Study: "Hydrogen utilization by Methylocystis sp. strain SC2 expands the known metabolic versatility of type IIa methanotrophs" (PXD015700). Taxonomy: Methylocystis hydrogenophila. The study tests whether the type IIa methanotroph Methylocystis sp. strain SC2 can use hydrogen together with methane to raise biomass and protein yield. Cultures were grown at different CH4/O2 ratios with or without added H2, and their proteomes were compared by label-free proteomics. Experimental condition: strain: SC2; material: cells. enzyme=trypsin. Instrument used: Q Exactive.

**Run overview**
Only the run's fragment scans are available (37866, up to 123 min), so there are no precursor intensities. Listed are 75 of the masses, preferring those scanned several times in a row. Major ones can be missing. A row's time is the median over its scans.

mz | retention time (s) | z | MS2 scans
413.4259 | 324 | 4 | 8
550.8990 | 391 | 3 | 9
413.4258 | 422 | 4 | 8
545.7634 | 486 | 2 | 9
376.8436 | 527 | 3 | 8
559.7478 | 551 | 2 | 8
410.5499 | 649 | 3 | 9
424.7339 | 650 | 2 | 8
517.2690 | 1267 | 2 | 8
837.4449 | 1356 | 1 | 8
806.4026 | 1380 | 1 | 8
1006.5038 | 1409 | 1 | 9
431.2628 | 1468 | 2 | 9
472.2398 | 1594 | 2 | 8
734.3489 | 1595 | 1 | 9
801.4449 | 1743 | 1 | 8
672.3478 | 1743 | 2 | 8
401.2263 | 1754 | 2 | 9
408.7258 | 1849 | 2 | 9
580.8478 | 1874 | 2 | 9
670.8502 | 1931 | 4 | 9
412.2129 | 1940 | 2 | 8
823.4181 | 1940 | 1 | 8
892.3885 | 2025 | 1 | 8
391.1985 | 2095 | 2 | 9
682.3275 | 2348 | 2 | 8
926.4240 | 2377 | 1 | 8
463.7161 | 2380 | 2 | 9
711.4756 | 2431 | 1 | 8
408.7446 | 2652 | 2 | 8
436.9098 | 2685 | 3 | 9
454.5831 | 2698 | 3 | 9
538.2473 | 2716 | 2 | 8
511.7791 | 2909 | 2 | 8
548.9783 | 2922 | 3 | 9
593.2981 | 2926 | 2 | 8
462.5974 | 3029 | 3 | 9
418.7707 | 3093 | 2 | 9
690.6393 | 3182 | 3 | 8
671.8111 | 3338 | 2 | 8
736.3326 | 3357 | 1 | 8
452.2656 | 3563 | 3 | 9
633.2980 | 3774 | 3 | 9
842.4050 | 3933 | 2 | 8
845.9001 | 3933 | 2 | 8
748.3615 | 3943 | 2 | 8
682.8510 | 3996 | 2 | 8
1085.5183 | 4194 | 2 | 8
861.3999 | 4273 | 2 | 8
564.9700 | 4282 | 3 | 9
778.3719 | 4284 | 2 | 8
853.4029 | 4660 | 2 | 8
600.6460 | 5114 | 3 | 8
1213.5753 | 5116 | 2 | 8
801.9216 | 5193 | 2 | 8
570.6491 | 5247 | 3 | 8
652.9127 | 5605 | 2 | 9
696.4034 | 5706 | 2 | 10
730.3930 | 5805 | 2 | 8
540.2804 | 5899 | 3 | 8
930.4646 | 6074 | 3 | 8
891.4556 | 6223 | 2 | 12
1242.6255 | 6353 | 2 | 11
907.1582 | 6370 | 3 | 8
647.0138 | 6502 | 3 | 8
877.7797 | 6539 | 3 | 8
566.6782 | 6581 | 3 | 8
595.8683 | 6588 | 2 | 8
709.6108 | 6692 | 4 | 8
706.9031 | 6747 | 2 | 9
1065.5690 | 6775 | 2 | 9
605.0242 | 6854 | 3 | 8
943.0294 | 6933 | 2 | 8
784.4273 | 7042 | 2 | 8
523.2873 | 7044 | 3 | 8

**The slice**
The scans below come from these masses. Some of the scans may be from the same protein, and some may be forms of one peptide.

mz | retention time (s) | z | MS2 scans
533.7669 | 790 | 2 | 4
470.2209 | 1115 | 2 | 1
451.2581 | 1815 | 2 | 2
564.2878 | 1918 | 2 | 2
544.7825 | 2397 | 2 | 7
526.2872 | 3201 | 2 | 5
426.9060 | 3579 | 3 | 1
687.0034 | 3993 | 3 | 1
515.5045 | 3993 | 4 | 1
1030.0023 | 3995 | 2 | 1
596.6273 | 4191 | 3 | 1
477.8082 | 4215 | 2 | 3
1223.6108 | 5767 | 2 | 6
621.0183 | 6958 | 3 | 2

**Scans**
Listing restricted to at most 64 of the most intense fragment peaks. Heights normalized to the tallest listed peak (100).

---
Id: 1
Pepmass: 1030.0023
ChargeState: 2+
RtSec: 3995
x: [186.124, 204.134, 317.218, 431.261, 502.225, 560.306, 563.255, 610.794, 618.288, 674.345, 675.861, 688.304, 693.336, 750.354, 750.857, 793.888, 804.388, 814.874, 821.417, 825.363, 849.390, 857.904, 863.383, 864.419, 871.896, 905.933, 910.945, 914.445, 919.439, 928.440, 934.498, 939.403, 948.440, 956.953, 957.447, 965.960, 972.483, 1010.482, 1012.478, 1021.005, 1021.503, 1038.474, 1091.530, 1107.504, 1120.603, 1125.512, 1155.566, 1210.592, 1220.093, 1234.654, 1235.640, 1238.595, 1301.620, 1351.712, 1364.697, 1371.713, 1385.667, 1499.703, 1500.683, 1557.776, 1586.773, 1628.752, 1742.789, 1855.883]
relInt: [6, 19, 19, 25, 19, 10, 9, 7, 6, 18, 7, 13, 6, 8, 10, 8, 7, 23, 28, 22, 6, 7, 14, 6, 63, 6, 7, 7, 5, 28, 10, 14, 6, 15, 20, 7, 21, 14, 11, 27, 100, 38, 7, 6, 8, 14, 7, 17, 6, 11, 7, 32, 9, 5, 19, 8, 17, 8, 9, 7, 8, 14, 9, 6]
Matched peaks:
204.134 → y2
317.218 → y3
431.261 → y4
560.306 → y5
674.345 → y6
821.417 → y7
934.498 → y8
1120.603 → y10
1234.654 → y11
1371.713 → y12
1557.776 → y13
972.483 → y16++
502.225 → b4
688.304 → b5
825.363 → b6
939.403 → b7
1038.474 → b8
1125.512 → b9
563.255 → b9++
1238.595 → b10
1385.667 → b11
693.336 → b11++
1499.703 → b12
750.354 → b12++
1628.752 → b13
814.874 → b13++
1742.789 → b14
871.896 → b14++
1855.883 → b15
928.440 → b15++
956.953 → b16++
186.124 → y2-H2O
804.388 → y7-NH3
1107.504 → b9-H2O
610.794 → b10-H2O++
863.383 → b14-NH3++
919.439 → b15-H2O++
948.440 → b16-NH3++
1010.482 → a8
1210.592 → a10
1021.005 → prec-H2O++
1021.503 → prec-NH3++
750.857 → b12++ M+1
957.447 → b16++ M+1
Proposed peptide: DRTEWHNVSIFNENLGK (0.99)

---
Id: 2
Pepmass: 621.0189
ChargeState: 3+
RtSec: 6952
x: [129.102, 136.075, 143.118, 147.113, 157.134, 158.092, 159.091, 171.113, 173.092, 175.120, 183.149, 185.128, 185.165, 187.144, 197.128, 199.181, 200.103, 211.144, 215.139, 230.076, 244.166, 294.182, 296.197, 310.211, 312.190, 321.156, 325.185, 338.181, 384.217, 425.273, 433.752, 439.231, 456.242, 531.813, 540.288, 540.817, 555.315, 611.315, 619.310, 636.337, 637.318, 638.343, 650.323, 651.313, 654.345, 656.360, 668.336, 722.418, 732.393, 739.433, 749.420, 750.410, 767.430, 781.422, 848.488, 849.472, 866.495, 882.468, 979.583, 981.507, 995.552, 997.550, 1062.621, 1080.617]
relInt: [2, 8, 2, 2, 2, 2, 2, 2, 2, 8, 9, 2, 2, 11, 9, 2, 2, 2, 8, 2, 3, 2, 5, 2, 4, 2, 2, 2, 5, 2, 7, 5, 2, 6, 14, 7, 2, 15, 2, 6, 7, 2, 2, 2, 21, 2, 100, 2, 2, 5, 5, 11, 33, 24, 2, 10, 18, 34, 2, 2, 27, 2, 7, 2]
Matched peaks: -
Proposed peptide: no peptide assigned

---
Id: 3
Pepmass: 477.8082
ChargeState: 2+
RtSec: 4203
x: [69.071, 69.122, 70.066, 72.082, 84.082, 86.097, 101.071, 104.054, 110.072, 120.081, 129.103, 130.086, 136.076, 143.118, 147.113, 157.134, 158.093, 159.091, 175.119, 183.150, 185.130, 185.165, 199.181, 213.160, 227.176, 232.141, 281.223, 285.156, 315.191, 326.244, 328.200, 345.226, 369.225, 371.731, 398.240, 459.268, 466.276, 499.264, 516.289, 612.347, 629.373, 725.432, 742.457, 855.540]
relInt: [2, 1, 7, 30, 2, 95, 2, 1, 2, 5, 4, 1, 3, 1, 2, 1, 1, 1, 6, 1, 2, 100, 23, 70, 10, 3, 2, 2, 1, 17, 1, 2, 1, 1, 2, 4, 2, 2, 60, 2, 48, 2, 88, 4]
Matched peaks:
175.119 → y1
232.141 → y2
345.226 → y3
459.268 → y4
516.289 → y5
629.373 → y6
315.191 → y6++
742.457 → y7
371.731 → y7++
855.540 → y8
213.160 → b2
326.244 → b3
158.093 → y1-NH3
328.200 → y3-NH3
499.264 → y5-NH3
612.347 → y6-NH3
725.432 → y7-NH3
185.165 → a2
199.181 → int IL-CO
227.176 → int IL
285.156 → int IGN
398.240 → int LIGN
72.082 → immonium V
86.097 → immonium L/I
Proposed peptide: VILIGNLGR (0.99)

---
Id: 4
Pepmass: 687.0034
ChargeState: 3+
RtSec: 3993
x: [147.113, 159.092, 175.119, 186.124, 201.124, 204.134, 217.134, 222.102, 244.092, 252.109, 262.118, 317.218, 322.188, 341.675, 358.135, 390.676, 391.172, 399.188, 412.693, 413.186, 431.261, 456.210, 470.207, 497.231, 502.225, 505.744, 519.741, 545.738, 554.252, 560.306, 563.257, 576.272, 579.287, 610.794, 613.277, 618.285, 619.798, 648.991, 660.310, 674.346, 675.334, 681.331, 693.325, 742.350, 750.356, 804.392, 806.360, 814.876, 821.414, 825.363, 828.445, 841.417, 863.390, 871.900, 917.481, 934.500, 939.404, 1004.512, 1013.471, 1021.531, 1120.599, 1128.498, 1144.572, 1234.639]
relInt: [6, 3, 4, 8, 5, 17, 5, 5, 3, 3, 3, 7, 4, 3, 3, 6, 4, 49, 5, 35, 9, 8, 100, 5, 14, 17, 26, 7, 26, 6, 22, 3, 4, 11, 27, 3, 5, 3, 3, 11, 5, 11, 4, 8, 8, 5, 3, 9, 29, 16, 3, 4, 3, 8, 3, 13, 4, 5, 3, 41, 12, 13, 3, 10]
The same neutral mass as scan 1, in a different charge state and at about the same time. Recurring here: scan 1's y3, y4, y5, y6, y7, y8, y10 and y11.
Matched peaks:
147.113 → y1
204.134 → y2
317.218 → y3
431.261 → y4
560.306 → y5
674.346 → y6
821.414 → y7
934.500 → y8
1021.531 → y9
1120.599 → y10
1234.639 → y11
502.225 → b4
825.363 → b6
413.186 → b6++
939.404 → b7
470.207 → b7++
519.741 → b8++
563.257 → b9++
619.798 → b10++
750.356 → b12++
814.876 → b13++
871.900 → b14++
186.124 → y2-H2O
804.392 → y7-NH3
917.481 → y8-NH3
1004.512 → y9-NH3
554.252 → b9-H2O++
610.794 → b10-H2O++
806.360 → b13-NH3++
863.390 → b14-NH3++
681.331 → prec-NH3+++
201.124 → int SI
244.092 → int NE
252.109 → int HN
262.118 → int FN
358.135 → int NEN
159.092 → immonium W
Proposed peptide: DRTEWHNVSIFNENLGK (0.99)

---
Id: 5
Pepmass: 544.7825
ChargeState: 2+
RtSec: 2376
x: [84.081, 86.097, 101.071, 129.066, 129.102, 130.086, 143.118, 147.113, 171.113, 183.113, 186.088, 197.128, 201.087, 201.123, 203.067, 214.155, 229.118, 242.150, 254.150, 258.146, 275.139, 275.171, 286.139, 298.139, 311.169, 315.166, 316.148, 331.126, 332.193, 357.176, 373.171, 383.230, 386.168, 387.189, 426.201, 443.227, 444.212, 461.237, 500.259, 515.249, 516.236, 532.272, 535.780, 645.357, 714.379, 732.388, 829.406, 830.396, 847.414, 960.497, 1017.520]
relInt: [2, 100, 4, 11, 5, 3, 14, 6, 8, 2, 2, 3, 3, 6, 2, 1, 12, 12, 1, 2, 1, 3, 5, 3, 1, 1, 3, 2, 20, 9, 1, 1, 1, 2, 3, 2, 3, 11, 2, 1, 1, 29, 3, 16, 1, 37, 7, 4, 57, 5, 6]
Matched peaks:
147.113 → y1
275.171 → y2
332.193 → y3
461.237 → y4
532.272 → y5
645.357 → y6
732.388 → y7
847.414 → y8
960.497 → y9
1017.520 → y10
129.066 → b2
242.150 → b3
357.176 → b4
444.212 → b5
129.102 → y1-H2O
130.086 → y1-NH3
258.146 → y2-NH3
315.166 → y3-NH3
443.227 → y4-H2O
515.249 → y5-NH3
714.379 → y7-H2O
829.406 → y8-H2O
830.396 → y8-NH3
500.259 → y10-H2O++
426.201 → b5-H2O
101.071 → a2
214.155 → a3
535.780 → prec-H2O++
143.118 → int GL-CO
171.113 → int GL
183.113 → int SL-H2O
186.088 → int GQ
201.087 → int AE
201.123 → int SL
203.067 → int DS
229.118 → int LD
286.139 → int GLD
298.139 → int LDS-H2O
316.148 → int LDS
373.171 → int GLDS
386.168 → int AEGQ
387.189 → int DSLA
84.081 → immonium K-NH3
86.097 → immonium L/I
Proposed peptide: AGLDSLAEGQK (0.99)

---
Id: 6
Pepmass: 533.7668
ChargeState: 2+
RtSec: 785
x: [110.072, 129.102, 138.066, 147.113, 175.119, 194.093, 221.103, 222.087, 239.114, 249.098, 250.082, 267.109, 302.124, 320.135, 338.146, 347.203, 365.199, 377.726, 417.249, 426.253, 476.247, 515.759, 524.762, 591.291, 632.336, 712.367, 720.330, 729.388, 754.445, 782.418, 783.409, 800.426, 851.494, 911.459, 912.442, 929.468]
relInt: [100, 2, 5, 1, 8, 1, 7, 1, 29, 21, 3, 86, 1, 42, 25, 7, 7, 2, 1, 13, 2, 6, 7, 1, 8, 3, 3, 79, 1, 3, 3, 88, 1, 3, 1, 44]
Matched peaks: -
Proposed peptide: unidentified

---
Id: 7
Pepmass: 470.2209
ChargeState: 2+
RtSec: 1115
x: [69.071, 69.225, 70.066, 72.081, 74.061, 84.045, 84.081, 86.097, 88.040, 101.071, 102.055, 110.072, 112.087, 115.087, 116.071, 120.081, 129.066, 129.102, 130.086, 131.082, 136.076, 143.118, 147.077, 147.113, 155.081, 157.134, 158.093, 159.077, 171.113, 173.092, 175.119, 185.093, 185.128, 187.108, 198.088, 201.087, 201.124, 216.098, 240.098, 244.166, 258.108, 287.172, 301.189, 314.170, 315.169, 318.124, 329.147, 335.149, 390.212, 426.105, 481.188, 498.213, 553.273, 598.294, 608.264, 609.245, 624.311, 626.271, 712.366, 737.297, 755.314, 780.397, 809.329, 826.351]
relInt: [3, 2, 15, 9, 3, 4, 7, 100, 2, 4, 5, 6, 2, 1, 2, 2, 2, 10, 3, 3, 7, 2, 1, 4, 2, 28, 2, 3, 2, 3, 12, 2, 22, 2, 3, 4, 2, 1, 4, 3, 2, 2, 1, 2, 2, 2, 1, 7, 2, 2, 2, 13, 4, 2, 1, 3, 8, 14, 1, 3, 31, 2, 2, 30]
Matched peaks:
175.119 → y1
335.149 → y2
498.213 → y3
626.271 → y4
755.314 → y5
826.351 → y6
185.128 → b2
314.170 → b3
158.093 → y1-NH3
318.124 → y2-NH3
481.188 → y3-NH3
608.264 → y4-H2O
609.245 → y4-NH3
737.297 → y5-H2O
809.329 → y6-NH3
157.134 → a2
173.092 → int AE-CO
201.087 → int AE
240.098 → int EQ-H2O
258.108 → int EQ
329.147 → int AEQ
84.045 → immonium E-H2O
86.097 → immonium L/I
101.071 → immonium Q
102.055 → immonium E
112.087 → immonium R-NH3
136.076 → immonium Y
Proposed peptide: IAEQYC(+57.02)R (0.99)

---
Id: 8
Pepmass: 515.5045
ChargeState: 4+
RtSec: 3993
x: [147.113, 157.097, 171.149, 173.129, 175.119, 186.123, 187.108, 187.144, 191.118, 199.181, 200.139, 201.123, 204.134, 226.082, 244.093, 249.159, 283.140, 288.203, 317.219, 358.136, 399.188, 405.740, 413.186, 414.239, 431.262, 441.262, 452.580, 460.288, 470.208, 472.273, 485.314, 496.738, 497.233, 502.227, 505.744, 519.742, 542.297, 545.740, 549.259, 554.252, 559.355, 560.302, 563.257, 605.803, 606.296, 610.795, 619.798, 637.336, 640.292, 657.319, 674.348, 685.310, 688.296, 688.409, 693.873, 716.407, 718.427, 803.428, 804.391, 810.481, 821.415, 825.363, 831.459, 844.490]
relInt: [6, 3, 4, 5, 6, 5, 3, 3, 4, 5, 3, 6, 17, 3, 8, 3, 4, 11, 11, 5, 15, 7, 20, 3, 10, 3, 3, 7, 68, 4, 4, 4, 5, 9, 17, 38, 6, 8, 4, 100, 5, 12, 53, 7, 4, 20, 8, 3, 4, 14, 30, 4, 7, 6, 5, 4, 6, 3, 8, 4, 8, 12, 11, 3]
Same neutral mass as scan 4, in a different charge state and at about the same time. The peaks in common include that scan's b10++, y1, y2, y3, y4, y5, y6 and y7.
Matched peaks:
147.113 → y1
204.134 → y2
317.219 → y3
431.262 → y4
560.302 → y5
674.348 → y6
821.415 → y7
502.227 → b4
825.363 → b6
413.186 → b6++
470.208 → b7++
519.742 → b8++
563.257 → b9++
619.798 → b10++
186.123 → y2-H2O
187.108 → y2-NH3
414.239 → y4-NH3
542.297 → y5-H2O
657.319 → y6-NH3
804.391 → y7-NH3
554.252 → b9-H2O++
610.795 → b10-H2O++
173.129 → int SI-CO
201.123 → int SI
226.082 → int NE-H2O
244.093 → int NE
358.136 → int NEN
Proposed peptide: DRTEWHNVSIFNENLGK (0.99)

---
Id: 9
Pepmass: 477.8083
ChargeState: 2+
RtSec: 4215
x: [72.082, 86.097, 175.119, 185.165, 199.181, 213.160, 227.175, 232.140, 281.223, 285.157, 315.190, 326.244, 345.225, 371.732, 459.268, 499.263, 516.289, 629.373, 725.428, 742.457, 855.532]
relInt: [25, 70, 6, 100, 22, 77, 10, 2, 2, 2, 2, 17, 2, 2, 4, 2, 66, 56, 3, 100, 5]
Same precursor as scan 3 and at about the same time. Recurring here: that scan's y2, y3, y4, y5, y6, y6++, y7 and y7++.
Matched peaks:
175.119 → y1
232.140 → y2
345.225 → y3
459.268 → y4
516.289 → y5
629.373 → y6
315.190 → y6++
742.457 → y7
371.732 → y7++
213.160 → b2
326.244 → b3
499.263 → y5-NH3
725.428 → y7-NH3
185.165 → a2
199.181 → int IL-CO
227.175 → int IL
285.157 → int IGN
72.082 → immonium V
86.097 → immonium L/I
Proposed peptide: VILIGNLGR (0.99)

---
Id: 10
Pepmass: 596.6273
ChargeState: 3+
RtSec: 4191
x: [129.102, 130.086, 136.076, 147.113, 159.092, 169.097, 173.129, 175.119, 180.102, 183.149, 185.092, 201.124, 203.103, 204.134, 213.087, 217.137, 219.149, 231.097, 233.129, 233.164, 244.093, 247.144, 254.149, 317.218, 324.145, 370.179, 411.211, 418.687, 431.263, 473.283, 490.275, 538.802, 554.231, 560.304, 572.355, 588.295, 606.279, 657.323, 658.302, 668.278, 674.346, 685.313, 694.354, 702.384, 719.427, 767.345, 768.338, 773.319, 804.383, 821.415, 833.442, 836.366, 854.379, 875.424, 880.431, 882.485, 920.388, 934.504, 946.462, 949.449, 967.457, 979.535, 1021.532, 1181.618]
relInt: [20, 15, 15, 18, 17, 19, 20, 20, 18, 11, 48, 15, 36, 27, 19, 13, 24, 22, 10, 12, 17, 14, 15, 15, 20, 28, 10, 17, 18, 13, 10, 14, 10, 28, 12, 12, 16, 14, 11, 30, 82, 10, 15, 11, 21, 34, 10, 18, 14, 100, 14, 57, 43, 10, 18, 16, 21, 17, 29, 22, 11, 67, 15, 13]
Against scan 4, the neutral mass is about 271.13 Da lighter. Recurring here: that scan's y2, y3, y4, y5, y6, y7, y8 and y9. Moved by the same mass: scan 4's b4 to 231.097 (b2 here), b6 to 554.231 (b4 here), b7 to 668.278 (b5 here).
Matched peaks:
147.113 → y1
204.134 → y2
317.218 → y3
431.263 → y4
560.304 → y5
674.346 → y6
821.415 → y7
411.211 → y7++
934.504 → y8
1021.532 → y9
231.097 → b2
554.231 → b4
668.278 → b5
767.345 → b6
854.379 → b7
967.457 → b8
129.102 → y1-H2O
130.086 → y1-NH3
657.323 → y6-NH3
804.383 → y7-NH3
213.087 → b2-H2O
836.366 → b7-H2O
418.687 → b7-H2O++
949.449 → b8-H2O
606.279 → b10-NH3++
203.103 → a2
173.129 → int SI-CO
201.124 → int SI
244.093 → int NE
324.145 → int WH
159.092 → immonium W
Proposed peptide: TEWHNVSIFNENLGK (0.99)

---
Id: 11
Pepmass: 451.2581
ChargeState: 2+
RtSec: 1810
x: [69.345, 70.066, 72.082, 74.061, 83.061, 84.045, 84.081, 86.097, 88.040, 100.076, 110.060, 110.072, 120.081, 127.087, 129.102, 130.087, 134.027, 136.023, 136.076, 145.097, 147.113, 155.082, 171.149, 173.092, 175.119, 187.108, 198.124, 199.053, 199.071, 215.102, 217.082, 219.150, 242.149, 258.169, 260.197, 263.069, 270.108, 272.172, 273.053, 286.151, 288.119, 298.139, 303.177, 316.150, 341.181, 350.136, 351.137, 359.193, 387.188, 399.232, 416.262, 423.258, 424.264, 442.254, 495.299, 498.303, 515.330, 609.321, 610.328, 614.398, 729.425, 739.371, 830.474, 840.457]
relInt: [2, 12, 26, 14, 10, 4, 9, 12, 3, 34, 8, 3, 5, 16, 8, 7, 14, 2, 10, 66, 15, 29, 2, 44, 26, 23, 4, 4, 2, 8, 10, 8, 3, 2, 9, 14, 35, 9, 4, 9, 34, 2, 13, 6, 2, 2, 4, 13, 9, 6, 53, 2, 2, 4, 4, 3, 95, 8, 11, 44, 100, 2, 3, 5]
Matched peaks:
175.119 → y1
303.177 → y2
416.262 → y3
515.330 → y4
258.169 → y4++
614.398 → y5
729.425 → y6
830.474 → y7
173.092 → b2
288.119 → b3
387.188 → b4
286.151 → y2-NH3
399.232 → y3-NH3
498.303 → y4-NH3
155.082 → b2-H2O
270.108 → b3-H2O
145.097 → a2
359.193 → a4
442.254 → prec-H2O++
187.108 → int DV-CO
199.071 → int TD-H2O
215.102 → int DV
217.082 → int TD
242.149 → int LQ
298.139 → int TDV-H2O
316.150 → int TDV
72.082 → immonium V
74.061 → immonium T
84.045 → immonium Q-NH3
86.097 → immonium L/I
88.040 → immonium D
Proposed peptide: ATDVVLQR (0.99)

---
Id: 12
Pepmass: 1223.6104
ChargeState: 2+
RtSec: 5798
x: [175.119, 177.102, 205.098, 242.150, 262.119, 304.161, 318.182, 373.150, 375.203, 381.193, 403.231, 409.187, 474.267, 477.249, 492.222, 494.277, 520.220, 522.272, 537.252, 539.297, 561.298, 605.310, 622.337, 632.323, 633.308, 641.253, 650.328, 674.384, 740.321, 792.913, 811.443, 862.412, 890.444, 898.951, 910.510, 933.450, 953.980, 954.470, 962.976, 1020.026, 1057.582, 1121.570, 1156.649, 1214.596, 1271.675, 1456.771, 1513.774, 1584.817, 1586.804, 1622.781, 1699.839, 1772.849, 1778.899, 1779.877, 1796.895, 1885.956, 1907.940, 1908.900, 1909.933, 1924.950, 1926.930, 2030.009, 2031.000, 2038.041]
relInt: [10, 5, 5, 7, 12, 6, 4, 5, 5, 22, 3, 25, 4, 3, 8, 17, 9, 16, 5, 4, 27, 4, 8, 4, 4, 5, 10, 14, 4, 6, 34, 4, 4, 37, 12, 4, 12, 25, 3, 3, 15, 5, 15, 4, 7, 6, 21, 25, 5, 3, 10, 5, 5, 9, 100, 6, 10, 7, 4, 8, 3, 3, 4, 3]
Matched peaks:
175.119 → y1
304.161 → y2
403.231 → y3
474.267 → y4
561.298 → y5
674.384 → y6
811.443 → y7
910.510 → y8
1057.582 → y9
1156.649 → y10
1271.675 → y11
1456.771 → y13
1513.774 → y14
1584.817 → y15
792.913 → y15++
1699.839 → y16
1796.895 → y17
898.951 → y17++
1924.950 → y18
962.976 → y18++
2038.041 → y19
1121.570 → y21++
205.098 → b2
262.119 → b3
409.187 → b4
522.272 → b5
650.328 → b6
862.412 → b8
933.450 → b9
1772.849 → b17
1778.899 → y17-H2O
1779.877 → y17-NH3
890.444 → y17-NH3++
1907.940 → y18-NH3
953.980 → y18-H2O++
954.470 → y18-NH3++
632.323 → b6-H2O
633.308 → b6-NH3
177.102 → a2
381.193 → a4
494.277 → a5
622.337 → a6
1214.596 → prec-H2O++
242.150 → int IQ
318.182 → int GFI
Proposed peptide: GFGFIQPDAGGQDVFVHISAVER (0.99)

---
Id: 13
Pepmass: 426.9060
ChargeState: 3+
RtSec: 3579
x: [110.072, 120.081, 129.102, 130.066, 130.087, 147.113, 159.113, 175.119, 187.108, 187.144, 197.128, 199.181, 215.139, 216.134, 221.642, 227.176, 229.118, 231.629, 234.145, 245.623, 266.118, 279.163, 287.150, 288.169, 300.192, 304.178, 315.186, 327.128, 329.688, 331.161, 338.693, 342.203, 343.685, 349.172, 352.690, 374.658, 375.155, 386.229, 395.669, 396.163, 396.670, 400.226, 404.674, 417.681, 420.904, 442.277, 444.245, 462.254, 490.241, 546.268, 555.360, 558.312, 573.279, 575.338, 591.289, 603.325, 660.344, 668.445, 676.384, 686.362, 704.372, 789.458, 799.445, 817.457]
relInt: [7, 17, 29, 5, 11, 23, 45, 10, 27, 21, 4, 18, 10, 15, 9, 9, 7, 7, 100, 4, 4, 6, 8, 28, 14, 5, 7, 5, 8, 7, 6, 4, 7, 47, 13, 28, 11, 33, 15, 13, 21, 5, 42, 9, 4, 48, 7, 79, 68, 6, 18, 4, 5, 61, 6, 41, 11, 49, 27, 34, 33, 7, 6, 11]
Matched peaks:
147.113 → y1
234.145 → y2
349.172 → y3
462.254 → y4
231.629 → y4++
575.338 → y5
288.169 → y5++
676.384 → y6
338.693 → y6++
789.458 → y7
304.178 → b2
490.241 → b4
245.623 → b4++
603.325 → b5
704.372 → b6
352.690 → b6++
817.457 → b7
129.102 → y1-H2O
130.087 → y1-NH3
216.134 → y2-H2O
331.161 → y3-H2O
444.245 → y4-H2O
558.312 → y5-NH3
279.163 → y5-H2O++
329.688 → y6-H2O++
386.229 → y7-H2O++
287.150 → b2-NH3
686.362 → b6-H2O
343.685 → b6-H2O++
799.445 → b7-H2O
400.226 → b7-H2O++
420.904 → prec-H2O+++
187.144 → int LT-CO
197.128 → int LT-H2O
199.181 → int LL-CO
215.139 → int LT
227.176 → int LL
229.118 → int LD
342.203 → int LLD
120.081 → immonium F
Proposed peptide: FRGELTLLDSK (0.99)

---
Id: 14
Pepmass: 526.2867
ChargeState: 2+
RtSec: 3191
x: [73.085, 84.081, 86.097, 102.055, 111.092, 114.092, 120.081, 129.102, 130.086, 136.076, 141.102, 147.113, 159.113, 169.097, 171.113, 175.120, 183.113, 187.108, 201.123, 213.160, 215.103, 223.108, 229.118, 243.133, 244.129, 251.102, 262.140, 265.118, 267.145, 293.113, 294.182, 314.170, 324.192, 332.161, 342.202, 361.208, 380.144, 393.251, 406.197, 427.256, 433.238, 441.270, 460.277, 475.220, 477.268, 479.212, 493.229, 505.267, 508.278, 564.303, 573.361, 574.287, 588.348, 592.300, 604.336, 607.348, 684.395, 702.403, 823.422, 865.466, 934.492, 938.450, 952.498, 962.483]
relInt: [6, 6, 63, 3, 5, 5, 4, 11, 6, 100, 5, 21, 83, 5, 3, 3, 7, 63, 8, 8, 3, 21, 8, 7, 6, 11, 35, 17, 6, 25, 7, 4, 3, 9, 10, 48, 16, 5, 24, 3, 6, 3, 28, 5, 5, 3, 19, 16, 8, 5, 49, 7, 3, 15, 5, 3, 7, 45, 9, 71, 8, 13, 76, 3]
Matched peaks:
147.113 → y1
262.140 → y2
361.208 → y3
460.277 → y4
573.361 → y5
702.403 → y6
865.466 → y7
433.238 → y7++
952.498 → y8
187.108 → b2
479.212 → b4
592.300 → b5
129.102 → y1-H2O
130.086 → y1-NH3
244.129 → y2-H2O
684.395 → y6-H2O
934.492 → y8-H2O
169.097 → b2-H2O
332.161 → b3-H2O
574.287 → b5-H2O
159.113 → a2
564.303 → a5
213.160 → int LV
215.103 → int VD
223.108 → int SY-CO
243.133 → int EL
251.102 → int SY
265.118 → int YE-CO
293.113 → int YE
314.170 → int VVD
324.192 → int ELV-H2O
342.202 → int ELV
380.144 → int SYE
406.197 → int YEL
427.256 → int LVVD
441.270 → int ELVV
493.229 → int SYEL
505.267 → int YELV
84.081 → immonium K-NH3
86.097 → immonium L/I
102.055 → immonium E
136.076 → immonium Y
Proposed peptide: VSYELVVDK (0.99)

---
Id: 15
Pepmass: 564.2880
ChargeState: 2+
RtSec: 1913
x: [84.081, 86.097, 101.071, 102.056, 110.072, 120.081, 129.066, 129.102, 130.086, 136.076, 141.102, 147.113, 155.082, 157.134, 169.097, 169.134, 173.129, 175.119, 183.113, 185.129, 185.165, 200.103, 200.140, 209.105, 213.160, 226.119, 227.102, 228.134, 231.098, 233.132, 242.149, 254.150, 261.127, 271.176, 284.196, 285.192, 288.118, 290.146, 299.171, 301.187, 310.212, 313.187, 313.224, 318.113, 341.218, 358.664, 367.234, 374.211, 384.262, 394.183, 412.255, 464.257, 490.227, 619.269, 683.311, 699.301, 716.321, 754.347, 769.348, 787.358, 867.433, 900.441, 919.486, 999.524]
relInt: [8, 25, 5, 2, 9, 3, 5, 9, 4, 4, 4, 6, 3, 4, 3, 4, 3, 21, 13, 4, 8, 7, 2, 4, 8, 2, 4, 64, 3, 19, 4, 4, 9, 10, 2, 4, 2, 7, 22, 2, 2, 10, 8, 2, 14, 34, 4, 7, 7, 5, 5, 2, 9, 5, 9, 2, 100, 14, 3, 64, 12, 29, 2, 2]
Matched peaks: -
Proposed peptide: no peptide assigned

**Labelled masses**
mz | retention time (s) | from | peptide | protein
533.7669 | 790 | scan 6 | unlabelled | -
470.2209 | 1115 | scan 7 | IAEQYC(+57.02)R | ssb
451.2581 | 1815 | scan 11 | ATDVVLQR | ssb
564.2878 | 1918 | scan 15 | unlabelled | -
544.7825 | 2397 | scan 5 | AGLDSLAEGQK | Cold-shock protein (A0A3G8M5U5)
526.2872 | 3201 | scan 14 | VSYELVVDK | Cold-shock protein (A0A3G8M5U5)
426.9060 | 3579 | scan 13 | FRGELTLLDSK | ssb
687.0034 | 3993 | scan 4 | DRTEWHNVSIFNENLGK | ssb
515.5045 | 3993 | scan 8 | DRTEWHNVSIFNENLGK | ssb
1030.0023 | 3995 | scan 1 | DRTEWHNVSIFNENLGK | ssb
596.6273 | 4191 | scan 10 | TEWHNVSIFNENLGK | ssb
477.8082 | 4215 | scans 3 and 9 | VILIGNLGR | ssb
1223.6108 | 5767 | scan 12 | GFGFIQPDAGGQDVFVHISAVER | Cold-shock protein (A0A3G8M5U5)
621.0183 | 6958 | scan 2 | unlabelled | -

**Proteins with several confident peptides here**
- Scans 1, 3, 4, 7, 8, 9, 10, 11 and 13: 6 peptides of Single-stranded DNA-binding protein (ssb, A0ABX6EFI9, Methylocystis rosea). These scans cover residues 8-16, 50-73 and 99-117 of its 167 residues.
- Scans 5, 12 and 14: 3 peptides of Cold-shock protein (EHO51_08455, A0A3G8M5U5, Methylocystis rosea). These scans cover residues 14-56 of its 70 residues.